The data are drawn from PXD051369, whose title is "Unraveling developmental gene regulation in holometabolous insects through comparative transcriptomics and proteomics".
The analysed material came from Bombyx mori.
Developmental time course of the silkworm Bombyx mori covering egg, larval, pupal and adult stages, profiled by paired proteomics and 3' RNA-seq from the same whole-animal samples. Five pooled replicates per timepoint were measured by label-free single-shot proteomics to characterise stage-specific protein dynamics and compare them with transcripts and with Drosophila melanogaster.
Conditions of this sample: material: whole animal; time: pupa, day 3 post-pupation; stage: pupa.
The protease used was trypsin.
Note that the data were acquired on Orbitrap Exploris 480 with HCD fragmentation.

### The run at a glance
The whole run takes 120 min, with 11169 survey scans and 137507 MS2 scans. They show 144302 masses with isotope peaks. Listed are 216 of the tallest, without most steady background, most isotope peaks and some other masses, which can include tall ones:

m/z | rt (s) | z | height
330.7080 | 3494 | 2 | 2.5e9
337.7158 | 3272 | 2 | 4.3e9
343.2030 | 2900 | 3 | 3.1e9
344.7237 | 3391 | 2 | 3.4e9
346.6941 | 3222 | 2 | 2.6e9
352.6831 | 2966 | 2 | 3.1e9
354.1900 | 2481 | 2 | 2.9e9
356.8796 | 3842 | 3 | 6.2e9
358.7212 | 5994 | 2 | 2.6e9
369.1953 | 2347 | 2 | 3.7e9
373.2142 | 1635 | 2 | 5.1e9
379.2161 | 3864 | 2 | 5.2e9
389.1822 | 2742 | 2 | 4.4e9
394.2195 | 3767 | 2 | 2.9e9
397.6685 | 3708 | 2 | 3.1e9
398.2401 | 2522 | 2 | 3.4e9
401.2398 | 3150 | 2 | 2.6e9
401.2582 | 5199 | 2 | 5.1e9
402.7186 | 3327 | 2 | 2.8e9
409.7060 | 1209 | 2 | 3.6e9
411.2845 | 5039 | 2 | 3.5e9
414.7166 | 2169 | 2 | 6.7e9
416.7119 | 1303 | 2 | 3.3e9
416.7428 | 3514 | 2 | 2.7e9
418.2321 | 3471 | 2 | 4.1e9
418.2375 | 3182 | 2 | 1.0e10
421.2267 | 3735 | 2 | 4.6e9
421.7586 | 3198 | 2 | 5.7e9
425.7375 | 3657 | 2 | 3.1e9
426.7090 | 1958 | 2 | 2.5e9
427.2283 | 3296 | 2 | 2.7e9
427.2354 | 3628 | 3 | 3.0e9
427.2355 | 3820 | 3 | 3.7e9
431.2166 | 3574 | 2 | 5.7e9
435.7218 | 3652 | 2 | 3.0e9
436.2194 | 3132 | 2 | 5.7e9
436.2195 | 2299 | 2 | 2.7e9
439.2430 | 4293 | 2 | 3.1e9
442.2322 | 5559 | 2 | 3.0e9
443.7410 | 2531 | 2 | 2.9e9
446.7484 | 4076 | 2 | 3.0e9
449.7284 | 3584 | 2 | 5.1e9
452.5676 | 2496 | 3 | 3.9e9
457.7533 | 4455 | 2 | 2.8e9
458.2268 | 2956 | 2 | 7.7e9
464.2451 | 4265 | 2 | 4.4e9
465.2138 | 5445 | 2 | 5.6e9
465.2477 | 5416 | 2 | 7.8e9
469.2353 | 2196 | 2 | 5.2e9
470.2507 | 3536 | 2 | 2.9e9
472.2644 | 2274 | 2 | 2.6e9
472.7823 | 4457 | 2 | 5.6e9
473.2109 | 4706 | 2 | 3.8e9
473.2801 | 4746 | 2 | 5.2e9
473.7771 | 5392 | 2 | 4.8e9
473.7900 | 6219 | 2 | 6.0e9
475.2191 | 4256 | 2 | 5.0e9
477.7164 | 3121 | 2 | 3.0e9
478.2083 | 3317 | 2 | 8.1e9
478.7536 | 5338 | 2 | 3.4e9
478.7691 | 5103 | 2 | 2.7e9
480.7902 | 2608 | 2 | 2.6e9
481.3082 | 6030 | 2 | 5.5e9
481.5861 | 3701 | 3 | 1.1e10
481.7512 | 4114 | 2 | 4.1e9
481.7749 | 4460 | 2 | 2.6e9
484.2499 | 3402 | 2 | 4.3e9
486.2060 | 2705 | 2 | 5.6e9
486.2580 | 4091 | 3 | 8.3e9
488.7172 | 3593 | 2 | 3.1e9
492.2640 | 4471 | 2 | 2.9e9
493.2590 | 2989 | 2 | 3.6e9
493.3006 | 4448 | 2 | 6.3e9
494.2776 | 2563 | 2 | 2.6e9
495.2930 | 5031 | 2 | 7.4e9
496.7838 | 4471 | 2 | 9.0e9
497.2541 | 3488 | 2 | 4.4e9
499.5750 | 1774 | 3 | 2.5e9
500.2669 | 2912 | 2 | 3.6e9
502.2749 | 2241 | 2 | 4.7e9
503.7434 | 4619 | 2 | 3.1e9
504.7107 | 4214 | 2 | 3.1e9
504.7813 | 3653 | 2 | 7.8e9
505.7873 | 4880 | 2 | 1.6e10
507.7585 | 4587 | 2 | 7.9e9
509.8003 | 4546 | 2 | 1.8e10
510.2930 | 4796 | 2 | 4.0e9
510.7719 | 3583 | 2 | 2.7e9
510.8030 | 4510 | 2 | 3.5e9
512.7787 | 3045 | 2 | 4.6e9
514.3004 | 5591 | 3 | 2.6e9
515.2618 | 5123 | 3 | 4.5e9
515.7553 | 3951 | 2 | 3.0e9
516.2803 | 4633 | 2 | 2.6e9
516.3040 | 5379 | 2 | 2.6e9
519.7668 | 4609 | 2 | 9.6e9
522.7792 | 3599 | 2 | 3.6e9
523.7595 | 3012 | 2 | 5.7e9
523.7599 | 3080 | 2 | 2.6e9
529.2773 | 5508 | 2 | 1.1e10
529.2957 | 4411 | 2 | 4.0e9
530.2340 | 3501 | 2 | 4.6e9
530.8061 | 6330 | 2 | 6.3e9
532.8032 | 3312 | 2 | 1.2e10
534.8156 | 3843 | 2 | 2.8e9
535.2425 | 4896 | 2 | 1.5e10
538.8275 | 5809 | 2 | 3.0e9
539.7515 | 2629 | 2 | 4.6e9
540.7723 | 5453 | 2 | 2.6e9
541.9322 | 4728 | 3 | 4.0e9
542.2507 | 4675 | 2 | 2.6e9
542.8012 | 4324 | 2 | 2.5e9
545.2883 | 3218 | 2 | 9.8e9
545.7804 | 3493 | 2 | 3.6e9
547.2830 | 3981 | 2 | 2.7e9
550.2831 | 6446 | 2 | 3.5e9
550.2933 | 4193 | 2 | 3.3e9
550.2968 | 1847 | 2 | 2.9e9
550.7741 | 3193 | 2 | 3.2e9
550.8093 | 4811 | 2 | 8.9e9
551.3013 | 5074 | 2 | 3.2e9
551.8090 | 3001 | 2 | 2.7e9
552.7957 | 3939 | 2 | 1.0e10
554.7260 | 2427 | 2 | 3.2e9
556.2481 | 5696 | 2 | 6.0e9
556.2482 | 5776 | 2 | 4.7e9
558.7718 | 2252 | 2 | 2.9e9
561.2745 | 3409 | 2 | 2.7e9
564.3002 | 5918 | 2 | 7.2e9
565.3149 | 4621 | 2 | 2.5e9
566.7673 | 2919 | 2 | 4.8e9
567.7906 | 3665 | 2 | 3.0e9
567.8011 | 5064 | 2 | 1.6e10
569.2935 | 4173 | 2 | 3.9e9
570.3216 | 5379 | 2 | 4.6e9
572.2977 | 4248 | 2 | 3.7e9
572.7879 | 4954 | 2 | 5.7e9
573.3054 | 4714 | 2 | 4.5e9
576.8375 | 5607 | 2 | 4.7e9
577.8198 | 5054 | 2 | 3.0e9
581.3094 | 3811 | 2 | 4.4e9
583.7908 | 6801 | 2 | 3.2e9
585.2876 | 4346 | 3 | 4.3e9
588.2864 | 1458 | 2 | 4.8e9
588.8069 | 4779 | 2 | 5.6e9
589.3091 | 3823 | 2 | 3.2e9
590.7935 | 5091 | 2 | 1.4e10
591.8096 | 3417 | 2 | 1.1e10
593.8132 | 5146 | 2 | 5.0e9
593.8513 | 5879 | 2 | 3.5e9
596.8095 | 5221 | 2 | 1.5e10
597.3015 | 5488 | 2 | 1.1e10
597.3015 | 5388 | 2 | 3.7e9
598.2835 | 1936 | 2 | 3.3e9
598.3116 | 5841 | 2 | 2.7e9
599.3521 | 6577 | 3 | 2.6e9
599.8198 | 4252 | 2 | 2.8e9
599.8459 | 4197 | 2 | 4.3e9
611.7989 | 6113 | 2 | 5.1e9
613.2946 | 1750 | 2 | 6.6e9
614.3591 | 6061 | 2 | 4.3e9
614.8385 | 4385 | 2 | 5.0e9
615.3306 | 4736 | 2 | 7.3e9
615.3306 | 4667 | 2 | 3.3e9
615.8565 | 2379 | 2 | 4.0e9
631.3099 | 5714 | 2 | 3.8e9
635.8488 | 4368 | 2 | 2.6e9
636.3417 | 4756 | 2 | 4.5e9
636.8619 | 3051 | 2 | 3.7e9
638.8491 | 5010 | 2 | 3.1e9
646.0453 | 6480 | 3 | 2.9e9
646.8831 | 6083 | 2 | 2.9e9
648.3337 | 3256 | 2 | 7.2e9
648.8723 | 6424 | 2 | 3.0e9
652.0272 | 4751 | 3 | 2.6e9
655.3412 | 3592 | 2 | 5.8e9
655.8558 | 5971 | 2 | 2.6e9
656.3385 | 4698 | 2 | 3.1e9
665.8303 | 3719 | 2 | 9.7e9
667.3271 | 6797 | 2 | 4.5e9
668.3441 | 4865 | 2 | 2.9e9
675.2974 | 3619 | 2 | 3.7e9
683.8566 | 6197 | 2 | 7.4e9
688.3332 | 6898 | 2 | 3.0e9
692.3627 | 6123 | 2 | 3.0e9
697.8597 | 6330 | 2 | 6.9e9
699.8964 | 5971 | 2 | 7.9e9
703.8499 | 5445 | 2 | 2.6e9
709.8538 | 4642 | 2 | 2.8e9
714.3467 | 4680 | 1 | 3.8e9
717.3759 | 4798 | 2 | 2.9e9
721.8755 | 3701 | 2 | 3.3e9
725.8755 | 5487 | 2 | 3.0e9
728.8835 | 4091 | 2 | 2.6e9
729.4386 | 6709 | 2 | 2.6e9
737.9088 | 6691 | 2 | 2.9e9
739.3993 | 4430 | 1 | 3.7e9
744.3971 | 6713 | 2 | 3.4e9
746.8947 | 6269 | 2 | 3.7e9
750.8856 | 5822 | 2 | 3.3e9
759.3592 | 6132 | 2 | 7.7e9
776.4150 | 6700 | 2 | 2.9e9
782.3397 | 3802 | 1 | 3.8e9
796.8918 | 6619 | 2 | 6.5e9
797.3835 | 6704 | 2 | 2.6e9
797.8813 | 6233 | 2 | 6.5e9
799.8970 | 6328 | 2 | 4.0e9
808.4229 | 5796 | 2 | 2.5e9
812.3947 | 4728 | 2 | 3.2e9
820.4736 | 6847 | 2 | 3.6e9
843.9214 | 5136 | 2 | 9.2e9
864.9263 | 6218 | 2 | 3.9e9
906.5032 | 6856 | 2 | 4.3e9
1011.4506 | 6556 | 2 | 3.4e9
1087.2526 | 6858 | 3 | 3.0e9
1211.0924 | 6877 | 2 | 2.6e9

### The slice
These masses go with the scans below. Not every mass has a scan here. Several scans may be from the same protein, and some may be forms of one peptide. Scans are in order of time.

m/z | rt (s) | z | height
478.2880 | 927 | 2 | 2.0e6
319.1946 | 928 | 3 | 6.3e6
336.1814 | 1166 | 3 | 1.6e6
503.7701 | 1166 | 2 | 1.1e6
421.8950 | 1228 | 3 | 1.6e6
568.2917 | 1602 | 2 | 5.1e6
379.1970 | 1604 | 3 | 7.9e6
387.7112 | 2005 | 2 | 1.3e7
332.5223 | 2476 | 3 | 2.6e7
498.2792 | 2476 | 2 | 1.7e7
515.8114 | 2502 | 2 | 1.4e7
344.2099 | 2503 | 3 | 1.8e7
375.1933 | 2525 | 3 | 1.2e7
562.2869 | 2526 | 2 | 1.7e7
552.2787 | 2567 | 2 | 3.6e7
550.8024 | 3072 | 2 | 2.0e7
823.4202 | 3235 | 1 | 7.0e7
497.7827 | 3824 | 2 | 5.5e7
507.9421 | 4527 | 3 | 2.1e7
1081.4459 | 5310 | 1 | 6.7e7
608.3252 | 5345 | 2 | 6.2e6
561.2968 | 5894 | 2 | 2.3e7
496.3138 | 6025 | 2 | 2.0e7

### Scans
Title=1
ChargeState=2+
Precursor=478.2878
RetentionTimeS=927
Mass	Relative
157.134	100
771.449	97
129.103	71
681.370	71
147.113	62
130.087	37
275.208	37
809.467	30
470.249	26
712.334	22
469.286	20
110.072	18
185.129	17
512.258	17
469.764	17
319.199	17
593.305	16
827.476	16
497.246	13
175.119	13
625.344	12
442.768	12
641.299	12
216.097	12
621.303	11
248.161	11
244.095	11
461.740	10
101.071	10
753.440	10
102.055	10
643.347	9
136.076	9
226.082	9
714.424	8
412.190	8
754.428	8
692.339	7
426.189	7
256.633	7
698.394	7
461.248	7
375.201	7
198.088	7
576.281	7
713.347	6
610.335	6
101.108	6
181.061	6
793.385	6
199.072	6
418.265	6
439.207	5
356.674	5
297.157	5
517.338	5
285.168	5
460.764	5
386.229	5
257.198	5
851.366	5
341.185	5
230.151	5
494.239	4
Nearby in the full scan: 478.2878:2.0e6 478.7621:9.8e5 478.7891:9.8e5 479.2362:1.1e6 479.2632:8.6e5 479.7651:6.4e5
Candidate sequences:
1) AIGARPDKK (0.99)
Source protein: Large ribosomal subunit protein eL6 (A0A8R2C754)
Fragment annotation: [(147.113, "y1 +K"), (275.208, "y2 +K"), (714.424, "y6"), (771.449, "y7 +G"), (386.229, "y7(2+)"), (442.768, "y8(2+) +I"), (185.129, "b2 +AI"), (469.286, "b5 +GAR"), (681.370, "b7 +PD"), (341.185, "b7(2+)"), (809.467, "b8 +K"), (129.103, "y1-18"), (130.087, "y1-17"), (257.198, "y2-18"), (753.440, "y7-18"), (754.428, "y7-17"), (157.134, "a2"), (285.168, "internal GAR"), (101.108, "imm. K")]

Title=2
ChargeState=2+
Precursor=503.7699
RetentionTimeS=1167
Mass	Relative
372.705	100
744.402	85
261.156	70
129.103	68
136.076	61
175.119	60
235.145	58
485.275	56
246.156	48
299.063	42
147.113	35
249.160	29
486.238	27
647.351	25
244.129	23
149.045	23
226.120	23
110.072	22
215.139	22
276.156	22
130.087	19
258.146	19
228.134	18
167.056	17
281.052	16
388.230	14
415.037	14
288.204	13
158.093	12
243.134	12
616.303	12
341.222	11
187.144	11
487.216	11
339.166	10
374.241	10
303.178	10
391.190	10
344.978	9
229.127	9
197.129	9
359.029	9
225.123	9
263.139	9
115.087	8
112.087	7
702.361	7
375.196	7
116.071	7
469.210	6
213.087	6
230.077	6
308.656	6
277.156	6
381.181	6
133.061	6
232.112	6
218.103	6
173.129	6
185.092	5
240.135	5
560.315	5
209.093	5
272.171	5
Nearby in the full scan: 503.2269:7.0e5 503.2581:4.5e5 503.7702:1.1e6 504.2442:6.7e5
Candidate sequences:
1) YVPSEQRK (0.90)
Source protein: Large ribosomal subunit protein eL6 (A0A8R2C754)
Fragment annotation: [(147.113, "y1 +K"), (560.315, "y4 +EQR"), (647.351, "y5 +S"), (744.402, "y6 +P"), (372.705, "y6(2+)"), (263.139, "b2 +YV"), (129.103, "y1-18"), (130.087, "y1-17"), (235.145, "a2"), (112.087, "imm. R-17"), (136.076, "imm. Y")]

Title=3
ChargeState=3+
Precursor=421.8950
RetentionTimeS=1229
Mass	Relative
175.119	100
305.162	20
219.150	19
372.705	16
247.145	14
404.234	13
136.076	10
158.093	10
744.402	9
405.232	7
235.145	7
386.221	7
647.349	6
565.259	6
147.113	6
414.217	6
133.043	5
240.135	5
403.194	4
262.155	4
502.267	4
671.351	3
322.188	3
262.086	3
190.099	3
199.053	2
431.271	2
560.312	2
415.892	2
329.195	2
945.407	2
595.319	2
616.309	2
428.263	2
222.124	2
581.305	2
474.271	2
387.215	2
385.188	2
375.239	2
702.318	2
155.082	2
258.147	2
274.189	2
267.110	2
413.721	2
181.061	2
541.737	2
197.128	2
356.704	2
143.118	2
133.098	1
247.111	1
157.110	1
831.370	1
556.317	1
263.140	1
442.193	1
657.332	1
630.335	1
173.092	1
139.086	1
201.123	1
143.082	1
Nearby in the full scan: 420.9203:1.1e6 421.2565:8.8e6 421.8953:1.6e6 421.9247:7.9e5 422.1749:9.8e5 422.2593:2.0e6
Compared with scan 2, this peptide measures about 257.14 Da heavier. The peaks in common include scan 2's y1, y4, y5, y6 and y6(2+).
Candidate sequences:
1) EKYVPSEQRK (0.99)
Source protein: Large ribosomal subunit protein eL6 (A0A8R2C754)
Fragment annotation: [(147.113, "y1 +K"), (431.271, "y3 +QR"), (560.312, "y4 +E"), (647.349, "y5 +S"), (744.402, "y6 +P"), (372.705, "y6(2+)"), (258.147, "b2 +EK"), (413.721, "y7-17(2+)"), (240.135, "b2-18"), (403.194, "b3-18"), (502.267, "b4-18"), (415.892, "p-18(3+)"), (136.076, "imm. Y")]

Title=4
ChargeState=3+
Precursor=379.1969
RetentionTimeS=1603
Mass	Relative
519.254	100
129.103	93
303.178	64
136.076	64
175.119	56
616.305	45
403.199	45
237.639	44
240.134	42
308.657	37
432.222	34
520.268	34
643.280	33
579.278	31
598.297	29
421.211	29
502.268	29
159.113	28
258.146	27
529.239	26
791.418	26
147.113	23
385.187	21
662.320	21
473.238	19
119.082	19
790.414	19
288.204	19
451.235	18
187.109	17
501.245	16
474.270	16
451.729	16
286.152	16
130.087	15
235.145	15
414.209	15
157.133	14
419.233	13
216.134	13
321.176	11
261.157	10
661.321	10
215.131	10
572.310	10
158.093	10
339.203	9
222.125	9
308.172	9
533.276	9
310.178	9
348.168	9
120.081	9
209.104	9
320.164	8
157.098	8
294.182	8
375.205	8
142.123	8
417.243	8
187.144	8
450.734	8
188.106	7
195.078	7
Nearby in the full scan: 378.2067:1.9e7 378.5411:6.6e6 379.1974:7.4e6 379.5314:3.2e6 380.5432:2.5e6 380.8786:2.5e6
Against scan 3, this peptide measures about 128.09 Da lighter. The peaks in common include scan 3's b2. Shifted by that mass, divided by the ion's charge: scan 3's y3 to 303.178 (y2 here), y4 to 432.222 (y3 here), y5 to 519.254 (y4 here), y6 to 616.305 (y5 here), y6(2+) to 308.657 (y5(2+) here).
Candidate sequences:
1) EKYVPSEQR (0.99)
Source protein: Large ribosomal subunit protein eL6 (A0A8R2C754)
Fragment annotation: [(175.119, "y1 +R"), (303.178, "y2 +Q"), (432.222, "y3 +E"), (519.254, "y4 +S"), (616.305, "y5 +P"), (308.657, "y5(2+)"), (258.146, "b2 +EK"), (421.211, "b3 +Y"), (158.093, "y1-17"), (286.152, "y2-17"), (414.209, "y3-18"), (501.245, "y4-18"), (598.297, "y5-18"), (240.134, "b2-18"), (403.199, "b3-18"), (502.268, "b4-18"), (136.076, "imm. Y")]

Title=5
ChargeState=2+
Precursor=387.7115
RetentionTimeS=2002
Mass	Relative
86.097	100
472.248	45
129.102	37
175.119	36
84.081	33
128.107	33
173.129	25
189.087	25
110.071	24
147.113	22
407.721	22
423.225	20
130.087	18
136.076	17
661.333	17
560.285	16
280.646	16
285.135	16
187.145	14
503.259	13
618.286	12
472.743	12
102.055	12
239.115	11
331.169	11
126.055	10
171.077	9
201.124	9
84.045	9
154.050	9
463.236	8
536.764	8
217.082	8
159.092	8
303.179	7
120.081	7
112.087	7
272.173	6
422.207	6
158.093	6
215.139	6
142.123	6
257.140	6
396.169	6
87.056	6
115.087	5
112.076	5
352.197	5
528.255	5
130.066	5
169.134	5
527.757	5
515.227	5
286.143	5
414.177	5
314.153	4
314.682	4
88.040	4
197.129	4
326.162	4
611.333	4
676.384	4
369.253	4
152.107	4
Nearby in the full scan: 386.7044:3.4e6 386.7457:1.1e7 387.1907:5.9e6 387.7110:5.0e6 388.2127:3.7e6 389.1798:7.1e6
Candidate sequences:
1) ITGQMPK (0.50)
2) something unlisted (0.50)
Source protein: Uncharacterized protein (A0A8R1WG48), if the peptide is right
Fragment annotation: [(147.113, "y1 +K"), (503.259, "y4 +QMP"), (560.285, "y5 +G"), (280.646, "y5(2+)"), (661.333, "y6 +T"), (331.169, "y6(2+)"), (215.139, "b2 +IT"), (129.102, "y1-18"), (130.087, "y1-17"), (197.129, "b2-18"), (187.145, "a2"), (414.177, "internal GQMP"), (84.045, "imm. Q-17"), (84.081, "imm. K-17"), (86.097, "imm. L/I")]

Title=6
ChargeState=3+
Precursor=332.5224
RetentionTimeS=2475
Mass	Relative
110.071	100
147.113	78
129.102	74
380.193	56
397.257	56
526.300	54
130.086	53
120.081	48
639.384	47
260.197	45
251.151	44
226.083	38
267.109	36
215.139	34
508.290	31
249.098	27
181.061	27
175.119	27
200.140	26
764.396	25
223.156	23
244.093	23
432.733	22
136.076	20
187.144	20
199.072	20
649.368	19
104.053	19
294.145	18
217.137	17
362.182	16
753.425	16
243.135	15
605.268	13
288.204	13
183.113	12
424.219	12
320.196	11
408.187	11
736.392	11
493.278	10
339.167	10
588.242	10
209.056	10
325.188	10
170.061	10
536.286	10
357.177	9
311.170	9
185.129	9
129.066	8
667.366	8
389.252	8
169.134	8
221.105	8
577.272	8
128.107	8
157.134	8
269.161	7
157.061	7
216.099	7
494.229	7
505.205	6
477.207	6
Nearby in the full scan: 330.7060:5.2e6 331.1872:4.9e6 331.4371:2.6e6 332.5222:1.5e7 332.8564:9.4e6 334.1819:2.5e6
Candidate sequences:
1) IENLEHLK (0.99)
Source protein: Dynein axonemal assembly factor 1 homolog (A0A8R2HPU3)
Fragment annotation: [(147.113, "y1 +K"), (260.197, "y2 +L"), (397.257, "y3 +H"), (526.300, "y4 +E"), (639.384, "y5 +L"), (320.196, "y5(2+)"), (753.425, "y6 +N"), (243.135, "b2 +IE"), (357.177, "b3 +N"), (129.102, "y1-18"), (130.086, "y1-17"), (508.290, "y4-18"), (432.733, "y7-18(2+)"), (339.167, "b3-18"), (215.139, "a2"), (216.099, "internal EN-28"), (223.156, "internal HL-28"), (226.083, "internal EN-18"), (244.093, "internal EN"), (249.098, "internal EH-18"), (251.151, "internal HL"), (267.109, "internal EH"), (362.182, "internal LEH-18"), (380.193, "internal LEH"), (493.278, "internal LEHL"), (110.071, "imm. H")]

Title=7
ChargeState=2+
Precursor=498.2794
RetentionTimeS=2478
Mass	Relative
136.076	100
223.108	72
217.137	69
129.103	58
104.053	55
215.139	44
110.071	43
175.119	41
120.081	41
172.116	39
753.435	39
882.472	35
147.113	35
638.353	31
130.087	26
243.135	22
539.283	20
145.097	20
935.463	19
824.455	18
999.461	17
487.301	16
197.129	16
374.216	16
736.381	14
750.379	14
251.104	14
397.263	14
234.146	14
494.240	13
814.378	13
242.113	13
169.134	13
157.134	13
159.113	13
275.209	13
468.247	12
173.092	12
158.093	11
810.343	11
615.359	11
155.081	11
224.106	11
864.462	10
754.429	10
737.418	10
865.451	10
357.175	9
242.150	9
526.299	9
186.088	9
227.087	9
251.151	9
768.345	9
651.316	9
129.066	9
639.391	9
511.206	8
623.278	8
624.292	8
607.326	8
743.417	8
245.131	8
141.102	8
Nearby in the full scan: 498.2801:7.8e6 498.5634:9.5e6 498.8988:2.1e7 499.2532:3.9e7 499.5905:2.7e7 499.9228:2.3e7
The same neutral mass as scan 6, in a different charge state and at about the same time. Shared peaks include that scan's b2, b3, y1, y3, y4, y5 and y6.
Candidate sequences:
1) IENLEHLK (0.99)
Source protein: Dynein axonemal assembly factor 1 homolog (A0A8R2HPU3)
Fragment annotation: [(147.113, "y1 +K"), (397.263, "y3 +HL"), (526.299, "y4 +E"), (639.391, "y5 +L"), (753.435, "y6 +N"), (882.472, "y7 +E"), (243.135, "b2 +IE"), (357.175, "b3 +N"), (129.103, "y1-18"), (130.087, "y1-17"), (864.462, "y7-18"), (865.451, "y7-17"), (215.139, "a2"), (494.240, "internal NLEH"), (110.071, "imm. H")]
Probably mixed in: ATSVVAAYSK, 2+, precursor 498.77. Ions: b2 173.092, y2 234.146, y4 468.247, y5 539.283, y6 638.353, y7 737.418, y8 824.455

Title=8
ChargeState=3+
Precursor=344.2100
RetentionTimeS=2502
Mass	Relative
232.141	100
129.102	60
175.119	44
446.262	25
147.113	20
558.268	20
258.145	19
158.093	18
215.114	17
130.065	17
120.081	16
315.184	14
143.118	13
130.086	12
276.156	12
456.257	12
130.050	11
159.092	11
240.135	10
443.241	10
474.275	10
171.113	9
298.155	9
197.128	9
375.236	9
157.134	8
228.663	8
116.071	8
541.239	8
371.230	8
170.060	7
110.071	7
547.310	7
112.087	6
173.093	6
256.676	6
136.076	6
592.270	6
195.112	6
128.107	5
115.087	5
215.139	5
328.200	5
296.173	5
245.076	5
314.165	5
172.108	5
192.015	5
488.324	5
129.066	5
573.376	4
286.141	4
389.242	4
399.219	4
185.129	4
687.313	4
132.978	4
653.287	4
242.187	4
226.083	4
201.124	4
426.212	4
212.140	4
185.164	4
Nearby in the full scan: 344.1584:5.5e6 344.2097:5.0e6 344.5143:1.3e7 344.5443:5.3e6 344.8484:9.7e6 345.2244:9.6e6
Candidate sequences:
1) IKEITGLEK (0.99)
Source protein: Dynein axonemal assembly factor 1 homolog (A0A8R2HPU3)
Fragment annotation: [(147.113, "y1 +K"), (276.156, "y2 +E"), (389.242, "y3 +L"), (446.262, "y4 +G"), (547.310, "y5 +T"), (242.187, "b2 +IK"), (371.230, "b3 +E"), (129.102, "y1-18"), (130.086, "y1-17"), (258.145, "y2-18")]

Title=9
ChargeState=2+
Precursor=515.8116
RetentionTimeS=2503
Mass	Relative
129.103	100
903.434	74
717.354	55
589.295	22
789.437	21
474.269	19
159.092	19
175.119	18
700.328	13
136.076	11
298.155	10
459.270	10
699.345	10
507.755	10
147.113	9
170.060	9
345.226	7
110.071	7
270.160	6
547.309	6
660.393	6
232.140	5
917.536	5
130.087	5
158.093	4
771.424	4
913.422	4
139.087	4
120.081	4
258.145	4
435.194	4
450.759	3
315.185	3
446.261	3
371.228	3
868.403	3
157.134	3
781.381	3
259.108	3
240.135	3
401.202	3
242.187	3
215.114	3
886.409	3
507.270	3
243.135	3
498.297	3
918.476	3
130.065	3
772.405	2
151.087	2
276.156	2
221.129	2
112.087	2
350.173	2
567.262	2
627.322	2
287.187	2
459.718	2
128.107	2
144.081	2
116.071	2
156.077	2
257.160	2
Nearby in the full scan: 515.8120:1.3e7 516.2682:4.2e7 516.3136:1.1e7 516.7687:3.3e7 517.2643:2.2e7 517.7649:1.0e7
Same neutral mass as scan 8, in a different charge state and at about the same time. The peaks in common include scan 8's b2, b3, y1, y2, y4 and y5.
Candidate sequences:
1) IKEITGLEK (0.99)
Source protein: Dynein axonemal assembly factor 1 homolog (A0A8R2HPU3)
Fragment annotation: [(147.113, "y1 +K"), (276.156, "y2 +E"), (446.261, "y4 +GL"), (547.309, "y5 +T"), (660.393, "y6 +I"), (789.437, "y7 +E"), (917.536, "y8 +K"), (459.270, "y8(2+)"), (242.187, "b2 +IK"), (371.228, "b3 +E"), (129.103, "y1-18"), (130.087, "y1-17"), (258.145, "y2-18"), (771.424, "y7-18"), (772.405, "y7-17"), (450.759, "y8-17(2+)")]
Probably mixed in: KWQDELGR, 2+, precursor 516.27. Ions: y1 175.119, y2 232.140, y3 345.226, y4 474.269, y5 589.295, y6 717.354, y7 903.434

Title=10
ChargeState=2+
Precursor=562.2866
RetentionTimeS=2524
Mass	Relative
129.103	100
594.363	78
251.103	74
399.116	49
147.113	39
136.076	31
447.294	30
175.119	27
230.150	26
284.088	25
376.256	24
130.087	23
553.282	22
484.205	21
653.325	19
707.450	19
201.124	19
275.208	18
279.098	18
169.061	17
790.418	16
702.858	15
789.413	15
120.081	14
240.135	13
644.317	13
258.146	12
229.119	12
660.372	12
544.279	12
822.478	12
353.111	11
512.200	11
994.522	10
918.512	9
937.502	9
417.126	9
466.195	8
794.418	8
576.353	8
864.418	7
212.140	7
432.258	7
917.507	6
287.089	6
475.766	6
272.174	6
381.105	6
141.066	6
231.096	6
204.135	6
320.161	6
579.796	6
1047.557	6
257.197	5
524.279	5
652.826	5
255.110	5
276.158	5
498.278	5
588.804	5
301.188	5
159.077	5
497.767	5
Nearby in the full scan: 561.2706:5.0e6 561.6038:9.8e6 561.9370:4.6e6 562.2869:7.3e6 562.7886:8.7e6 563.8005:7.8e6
Candidate sequences:
1) EGDDIFATKK (0.99)
Source protein: Large ribosomal subunit protein eL6 (A0A8R2C754)
Fragment annotation: [(147.113, "y1 +K"), (275.208, "y2 +K"), (376.256, "y3 +T"), (447.294, "y4 +A"), (594.363, "y5 +F"), (707.450, "y6 +I"), (822.478, "y7 +D"), (937.502, "y8 +D"), (994.522, "y9 +G"), (497.767, "y9(2+)"), (417.126, "b4"), (129.103, "y1-18"), (130.087, "y1-17"), (257.197, "y2-18"), (576.353, "y5-18"), (169.061, "b2-18"), (284.088, "b3-18"), (399.116, "b4-18"), (512.200, "b5-18"), (159.077, "a2"), (553.282, "p-18(2+)"), (201.124, "internal DI-28"), (212.140, "internal TK-18"), (229.119, "internal DI"), (230.150, "internal TK"), (301.188, "internal ATK"), (320.161, "internal FAT"), (120.081, "imm. F")]

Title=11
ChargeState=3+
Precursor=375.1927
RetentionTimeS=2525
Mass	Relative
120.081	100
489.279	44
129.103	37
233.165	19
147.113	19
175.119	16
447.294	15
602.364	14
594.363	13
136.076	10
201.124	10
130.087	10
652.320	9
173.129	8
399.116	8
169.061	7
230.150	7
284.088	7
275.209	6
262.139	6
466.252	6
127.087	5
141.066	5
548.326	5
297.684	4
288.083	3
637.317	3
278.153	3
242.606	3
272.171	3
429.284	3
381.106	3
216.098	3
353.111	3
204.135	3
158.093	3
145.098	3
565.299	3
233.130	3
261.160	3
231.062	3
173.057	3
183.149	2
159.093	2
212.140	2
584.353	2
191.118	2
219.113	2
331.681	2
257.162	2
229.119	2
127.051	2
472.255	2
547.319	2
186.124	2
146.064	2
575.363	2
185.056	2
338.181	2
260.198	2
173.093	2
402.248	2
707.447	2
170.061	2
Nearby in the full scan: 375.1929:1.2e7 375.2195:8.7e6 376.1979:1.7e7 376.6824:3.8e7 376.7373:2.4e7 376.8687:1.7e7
Same neutral mass as scan 10, at another charge and at about the same time. Shared peaks include that scan's y1, y2, y4, y5 and y6.
Candidate sequences:
1) EGDDIFATKK (0.99)
Source protein: Large ribosomal subunit protein eL6 (A0A8R2C754)
Fragment annotation: [(147.113, "y1 +K"), (275.209, "y2 +K"), (447.294, "y4 +AT"), (594.363, "y5 +F"), (297.684, "y5(2+)"), (707.447, "y6 +I"), (129.103, "y1-18"), (130.087, "y1-17"), (429.284, "y4-18"), (169.061, "b2-18"), (284.088, "b3-18"), (399.116, "b4-18"), (288.083, "internal GDD"), (120.081, "imm. F")]

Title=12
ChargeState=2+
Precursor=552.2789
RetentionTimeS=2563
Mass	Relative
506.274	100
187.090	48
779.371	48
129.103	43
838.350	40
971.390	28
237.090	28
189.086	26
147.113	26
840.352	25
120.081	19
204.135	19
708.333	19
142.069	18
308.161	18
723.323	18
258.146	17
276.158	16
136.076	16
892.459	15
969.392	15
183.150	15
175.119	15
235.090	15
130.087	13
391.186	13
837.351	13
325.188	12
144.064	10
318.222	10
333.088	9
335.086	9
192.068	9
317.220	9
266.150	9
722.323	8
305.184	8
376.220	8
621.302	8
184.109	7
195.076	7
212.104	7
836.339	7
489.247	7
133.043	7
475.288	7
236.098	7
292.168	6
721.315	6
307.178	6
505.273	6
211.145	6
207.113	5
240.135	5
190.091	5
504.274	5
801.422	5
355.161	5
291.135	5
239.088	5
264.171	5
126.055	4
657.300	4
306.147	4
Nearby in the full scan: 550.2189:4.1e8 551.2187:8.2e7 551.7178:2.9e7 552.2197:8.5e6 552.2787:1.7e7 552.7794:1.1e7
Candidate sequences:
1) NPIASDPAYR (0.99)
Source protein: Dynein axonemal assembly factor 1 homolog (A0A8R2HPU3)
Fragment annotation: [(175.119, "y1 +R"), (506.274, "y4 +PAY"), (621.302, "y5 +D"), (708.333, "y6 +S"), (779.371, "y7 +A"), (892.459, "y8 +I"), (212.104, "b2 +NP"), (325.188, "b3 +I"), (489.247, "y4-17"), (195.076, "b2-17"), (307.178, "b3-18"), (308.161, "b3-17"), (184.109, "a2"), (136.076, "imm. Y")]

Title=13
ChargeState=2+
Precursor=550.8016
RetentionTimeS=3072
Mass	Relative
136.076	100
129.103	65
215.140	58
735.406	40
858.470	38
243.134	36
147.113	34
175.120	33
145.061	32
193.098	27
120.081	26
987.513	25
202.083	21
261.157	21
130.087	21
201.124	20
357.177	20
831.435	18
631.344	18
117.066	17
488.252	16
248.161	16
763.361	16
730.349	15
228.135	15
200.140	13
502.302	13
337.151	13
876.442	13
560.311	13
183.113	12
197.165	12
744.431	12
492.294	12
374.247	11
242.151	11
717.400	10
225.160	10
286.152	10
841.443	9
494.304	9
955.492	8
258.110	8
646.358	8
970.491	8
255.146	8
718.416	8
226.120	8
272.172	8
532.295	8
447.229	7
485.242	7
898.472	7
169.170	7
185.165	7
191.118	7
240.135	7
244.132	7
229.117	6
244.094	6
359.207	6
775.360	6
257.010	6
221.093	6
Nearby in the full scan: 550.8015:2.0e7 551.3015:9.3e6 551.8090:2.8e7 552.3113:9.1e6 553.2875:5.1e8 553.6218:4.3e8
Candidate sequences:
1) IENLEQLNK (0.99)
Source protein: Dynein axonemal assembly factor 1 homolog (A0A8R2HPU3)
Fragment annotation: [(147.113, "y1 +K"), (261.157, "y2 +N"), (502.302, "y4 +QL"), (631.344, "y5 +E"), (744.431, "y6 +L"), (858.470, "y7 +N"), (987.513, "y8 +E"), (243.134, "b2 +IE"), (357.177, "b3 +N"), (129.103, "y1-18"), (130.087, "y1-17"), (244.132, "y2-17"), (841.443, "y7-17"), (970.491, "y8-17"), (215.140, "a2")]

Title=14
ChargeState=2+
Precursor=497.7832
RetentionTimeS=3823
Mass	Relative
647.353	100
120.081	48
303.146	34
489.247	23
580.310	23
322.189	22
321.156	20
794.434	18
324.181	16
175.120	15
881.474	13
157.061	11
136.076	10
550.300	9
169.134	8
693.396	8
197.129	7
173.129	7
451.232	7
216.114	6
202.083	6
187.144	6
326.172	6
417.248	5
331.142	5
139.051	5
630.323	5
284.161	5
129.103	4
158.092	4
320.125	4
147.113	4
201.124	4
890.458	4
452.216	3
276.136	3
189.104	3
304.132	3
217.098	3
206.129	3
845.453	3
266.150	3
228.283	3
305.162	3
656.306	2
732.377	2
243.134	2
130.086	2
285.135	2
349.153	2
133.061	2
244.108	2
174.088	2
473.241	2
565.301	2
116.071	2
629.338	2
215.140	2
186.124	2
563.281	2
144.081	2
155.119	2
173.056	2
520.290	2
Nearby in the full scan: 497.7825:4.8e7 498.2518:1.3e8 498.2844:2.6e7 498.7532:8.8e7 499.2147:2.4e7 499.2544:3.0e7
Candidate sequences:
1) LSTIYLER (0.99)
Source protein: Dynein axonemal assembly factor 1 homolog (A0A8R2HPU3)
Fragment annotation: [(175.120, "y1 +R"), (417.248, "y3 +LE"), (580.310, "y4 +Y"), (693.396, "y5 +I"), (881.474, "y7 +ST"), (201.124, "b2 +LS"), (158.092, "y1-17"), (563.281, "y4-17"), (284.161, "b3-18"), (173.129, "a2"), (136.076, "imm. Y")]

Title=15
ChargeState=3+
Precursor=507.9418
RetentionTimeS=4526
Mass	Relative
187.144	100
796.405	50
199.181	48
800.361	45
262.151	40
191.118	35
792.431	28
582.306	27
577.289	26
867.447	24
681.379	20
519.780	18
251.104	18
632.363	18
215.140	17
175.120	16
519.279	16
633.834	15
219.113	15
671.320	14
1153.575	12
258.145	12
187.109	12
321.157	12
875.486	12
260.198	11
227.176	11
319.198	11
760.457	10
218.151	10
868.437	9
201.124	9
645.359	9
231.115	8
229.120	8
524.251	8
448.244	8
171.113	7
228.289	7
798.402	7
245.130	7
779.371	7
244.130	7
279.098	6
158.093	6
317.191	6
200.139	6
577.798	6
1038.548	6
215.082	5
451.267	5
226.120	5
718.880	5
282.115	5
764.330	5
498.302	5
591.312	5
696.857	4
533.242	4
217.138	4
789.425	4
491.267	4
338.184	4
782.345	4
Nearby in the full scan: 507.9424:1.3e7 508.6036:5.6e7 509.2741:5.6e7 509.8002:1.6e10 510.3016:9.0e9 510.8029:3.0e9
Candidate sequences: unknown

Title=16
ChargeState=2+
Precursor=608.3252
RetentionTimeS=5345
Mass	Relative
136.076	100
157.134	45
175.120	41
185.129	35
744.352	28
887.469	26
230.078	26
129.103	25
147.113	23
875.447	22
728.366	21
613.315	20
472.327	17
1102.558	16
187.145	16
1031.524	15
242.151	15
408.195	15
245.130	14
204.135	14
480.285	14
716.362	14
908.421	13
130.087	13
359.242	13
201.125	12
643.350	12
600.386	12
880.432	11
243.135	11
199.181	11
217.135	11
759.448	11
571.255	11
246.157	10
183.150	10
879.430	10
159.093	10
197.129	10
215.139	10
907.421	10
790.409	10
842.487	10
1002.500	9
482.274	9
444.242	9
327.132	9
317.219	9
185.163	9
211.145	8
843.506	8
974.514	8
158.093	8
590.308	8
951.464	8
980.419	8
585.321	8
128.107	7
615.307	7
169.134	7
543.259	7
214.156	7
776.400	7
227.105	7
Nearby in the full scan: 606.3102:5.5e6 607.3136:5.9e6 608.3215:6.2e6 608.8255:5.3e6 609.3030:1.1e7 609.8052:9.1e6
Candidate sequences:
1) IAGSPFYYLGK (0.99)
Source protein: Uncharacterized protein (A0A8R1WG48)
Fragment annotation: [(147.113, "y1 +K"), (204.135, "y2 +G"), (317.219, "y3 +L"), (480.285, "y4 +Y"), (643.350, "y5 +Y"), (790.409, "y6 +F"), (887.469, "y7 +P"), (444.242, "y7(2+)"), (1031.524, "y9 +GS"), (1102.558, "y10 +A"), (185.129, "b2 +IA"), (242.151, "b3 +G"), (129.103, "y1-18"), (130.087, "y1-17"), (157.134, "a2"), (214.156, "a3"), (408.195, "internal PFY"), (571.255, "internal PFYY"), (136.076, "imm. Y")]

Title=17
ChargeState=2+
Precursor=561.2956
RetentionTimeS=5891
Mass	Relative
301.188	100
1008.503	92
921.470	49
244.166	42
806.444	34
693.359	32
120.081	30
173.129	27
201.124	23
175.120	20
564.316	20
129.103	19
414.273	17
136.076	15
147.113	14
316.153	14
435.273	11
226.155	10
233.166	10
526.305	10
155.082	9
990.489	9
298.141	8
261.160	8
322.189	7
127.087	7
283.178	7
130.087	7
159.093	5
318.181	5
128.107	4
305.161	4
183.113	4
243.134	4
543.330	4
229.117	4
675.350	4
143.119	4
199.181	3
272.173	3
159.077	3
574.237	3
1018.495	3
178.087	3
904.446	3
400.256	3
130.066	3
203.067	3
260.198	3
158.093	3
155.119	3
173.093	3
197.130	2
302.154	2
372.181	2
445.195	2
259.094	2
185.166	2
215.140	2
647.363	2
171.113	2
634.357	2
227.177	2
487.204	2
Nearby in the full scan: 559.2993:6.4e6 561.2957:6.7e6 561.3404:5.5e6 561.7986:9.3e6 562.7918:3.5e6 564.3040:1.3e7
Candidate sequences:
1) ISDLEELFR (0.99)
Source protein: Uncharacterized protein (A0A8R1WG48)
Fragment annotation: [(175.120, "y1 +R"), (322.189, "y2 +F"), (435.273, "y3 +L"), (564.316, "y4 +E"), (693.359, "y5 +E"), (806.444, "y6 +L"), (921.470, "y7 +D"), (1008.503, "y8 +S"), (201.124, "b2 +IS"), (316.153, "b3 +D"), (158.093, "y1-17"), (305.161, "y2-17"), (675.350, "y5-18"), (904.446, "y7-17"), (990.489, "y8-18"), (183.113, "b2-18"), (298.141, "b3-18"), (173.129, "a2"), (203.067, "internal SD"), (215.140, "internal LE-28"), (229.117, "internal DL"), (233.166, "internal LF-28"), (243.134, "internal LE"), (259.094, "internal EE"), (261.160, "internal LF"), (372.181, "internal LEE"), (445.195, "internal SDLE"), (487.204, "internal DLEE"), (120.081, "imm. F")]

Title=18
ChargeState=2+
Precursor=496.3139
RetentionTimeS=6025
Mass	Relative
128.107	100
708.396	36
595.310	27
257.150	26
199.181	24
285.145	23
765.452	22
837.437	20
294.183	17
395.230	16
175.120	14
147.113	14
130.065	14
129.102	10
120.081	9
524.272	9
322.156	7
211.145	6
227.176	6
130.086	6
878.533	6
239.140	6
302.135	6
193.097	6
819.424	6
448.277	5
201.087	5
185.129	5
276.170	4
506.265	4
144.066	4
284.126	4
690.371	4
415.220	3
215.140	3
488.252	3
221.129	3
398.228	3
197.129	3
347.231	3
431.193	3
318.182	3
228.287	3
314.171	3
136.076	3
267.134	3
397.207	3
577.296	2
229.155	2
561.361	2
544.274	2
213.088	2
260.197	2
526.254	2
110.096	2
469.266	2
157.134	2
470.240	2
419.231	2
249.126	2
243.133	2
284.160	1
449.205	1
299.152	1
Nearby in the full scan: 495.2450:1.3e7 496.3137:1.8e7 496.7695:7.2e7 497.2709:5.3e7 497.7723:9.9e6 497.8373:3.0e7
Candidate sequences:
1) LLGFITSLK (0.99)
Source protein: Uncharacterized protein (A0A8R1WG48)
Fragment annotation: [(147.113, "y1 +K"), (260.197, "y2 +L"), (347.231, "y3 +S"), (448.277, "y4 +T"), (561.361, "y5 +I"), (765.452, "y7 +GF"), (878.533, "y8 +L"), (227.176, "b2 +LL"), (129.102, "y1-18"), (130.086, "y1-17"), (199.181, "a2"), (120.081, "imm. F")]

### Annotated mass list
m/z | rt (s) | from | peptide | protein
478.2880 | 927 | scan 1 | AIGARPDKK | Large ribosomal subunit protein eL6 (A0A8R2C754)
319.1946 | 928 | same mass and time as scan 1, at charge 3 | AIGARPDKK | Large ribosomal subunit protein eL6 (A0A8R2C754)
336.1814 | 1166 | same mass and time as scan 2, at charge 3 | YVPSEQRK | Large ribosomal subunit protein eL6 (A0A8R2C754)
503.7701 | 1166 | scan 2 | YVPSEQRK | Large ribosomal subunit protein eL6 (A0A8R2C754)
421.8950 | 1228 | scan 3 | EKYVPSEQRK | Large ribosomal subunit protein eL6 (A0A8R2C754)
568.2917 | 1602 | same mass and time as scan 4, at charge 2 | EKYVPSEQR | Large ribosomal subunit protein eL6 (A0A8R2C754)
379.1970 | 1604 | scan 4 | EKYVPSEQR | Large ribosomal subunit protein eL6 (A0A8R2C754)
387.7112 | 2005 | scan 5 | ITGQMPK (only a guess) | Uncharacterized protein (A0A8R1WG48), if the peptide is right
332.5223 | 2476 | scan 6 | IENLEHLK | Dynein axonemal assembly factor 1 homolog (A0A8R2HPU3)
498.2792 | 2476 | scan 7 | IENLEHLK | Dynein axonemal assembly factor 1 homolog (A0A8R2HPU3)
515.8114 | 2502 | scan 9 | IKEITGLEK | Dynein axonemal assembly factor 1 homolog (A0A8R2HPU3)
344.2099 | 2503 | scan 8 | IKEITGLEK | Dynein axonemal assembly factor 1 homolog (A0A8R2HPU3)
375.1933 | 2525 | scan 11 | EGDDIFATKK | Large ribosomal subunit protein eL6 (A0A8R2C754)
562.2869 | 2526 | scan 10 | EGDDIFATKK | Large ribosomal subunit protein eL6 (A0A8R2C754)
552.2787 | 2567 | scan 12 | NPIASDPAYR | Dynein axonemal assembly factor 1 homolog (A0A8R2HPU3)
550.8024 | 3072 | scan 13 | IENLEQLNK | Dynein axonemal assembly factor 1 homolog (A0A8R2HPU3)
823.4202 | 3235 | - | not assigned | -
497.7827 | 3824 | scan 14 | LSTIYLER | Dynein axonemal assembly factor 1 homolog (A0A8R2HPU3)
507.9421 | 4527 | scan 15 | not assigned | -
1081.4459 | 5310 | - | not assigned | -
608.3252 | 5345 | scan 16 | IAGSPFYYLGK | Uncharacterized protein (A0A8R1WG48)
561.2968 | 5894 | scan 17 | ISDLEELFR | Uncharacterized protein (A0A8R1WG48)
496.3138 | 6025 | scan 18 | LLGFITSLK | Uncharacterized protein (A0A8R1WG48)

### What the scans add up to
- Scans 1, 2, 3, 4, 10 and 11: 5 peptides of Large ribosomal subunit protein eL6 (A0A8R2C754). These scans cover residues 210-229 and 242-250 of its 273 residues.
- Scans 6, 7, 8, 9, 12, 13 and 14: 5 peptides of Dynein axonemal assembly factor 1 homolog (A0A8R2HPU3). These scans cover residues 72-79, 135-143, 226-234 and 304-321 of its 372 residues.
- Scans 16, 17 and 18: 3 peptides of Uncharacterized protein (A0A8R1WG48). These scans cover residues 97-105, 137-147 and 158-166 of its 726 residues. Scan 5 may belong here too.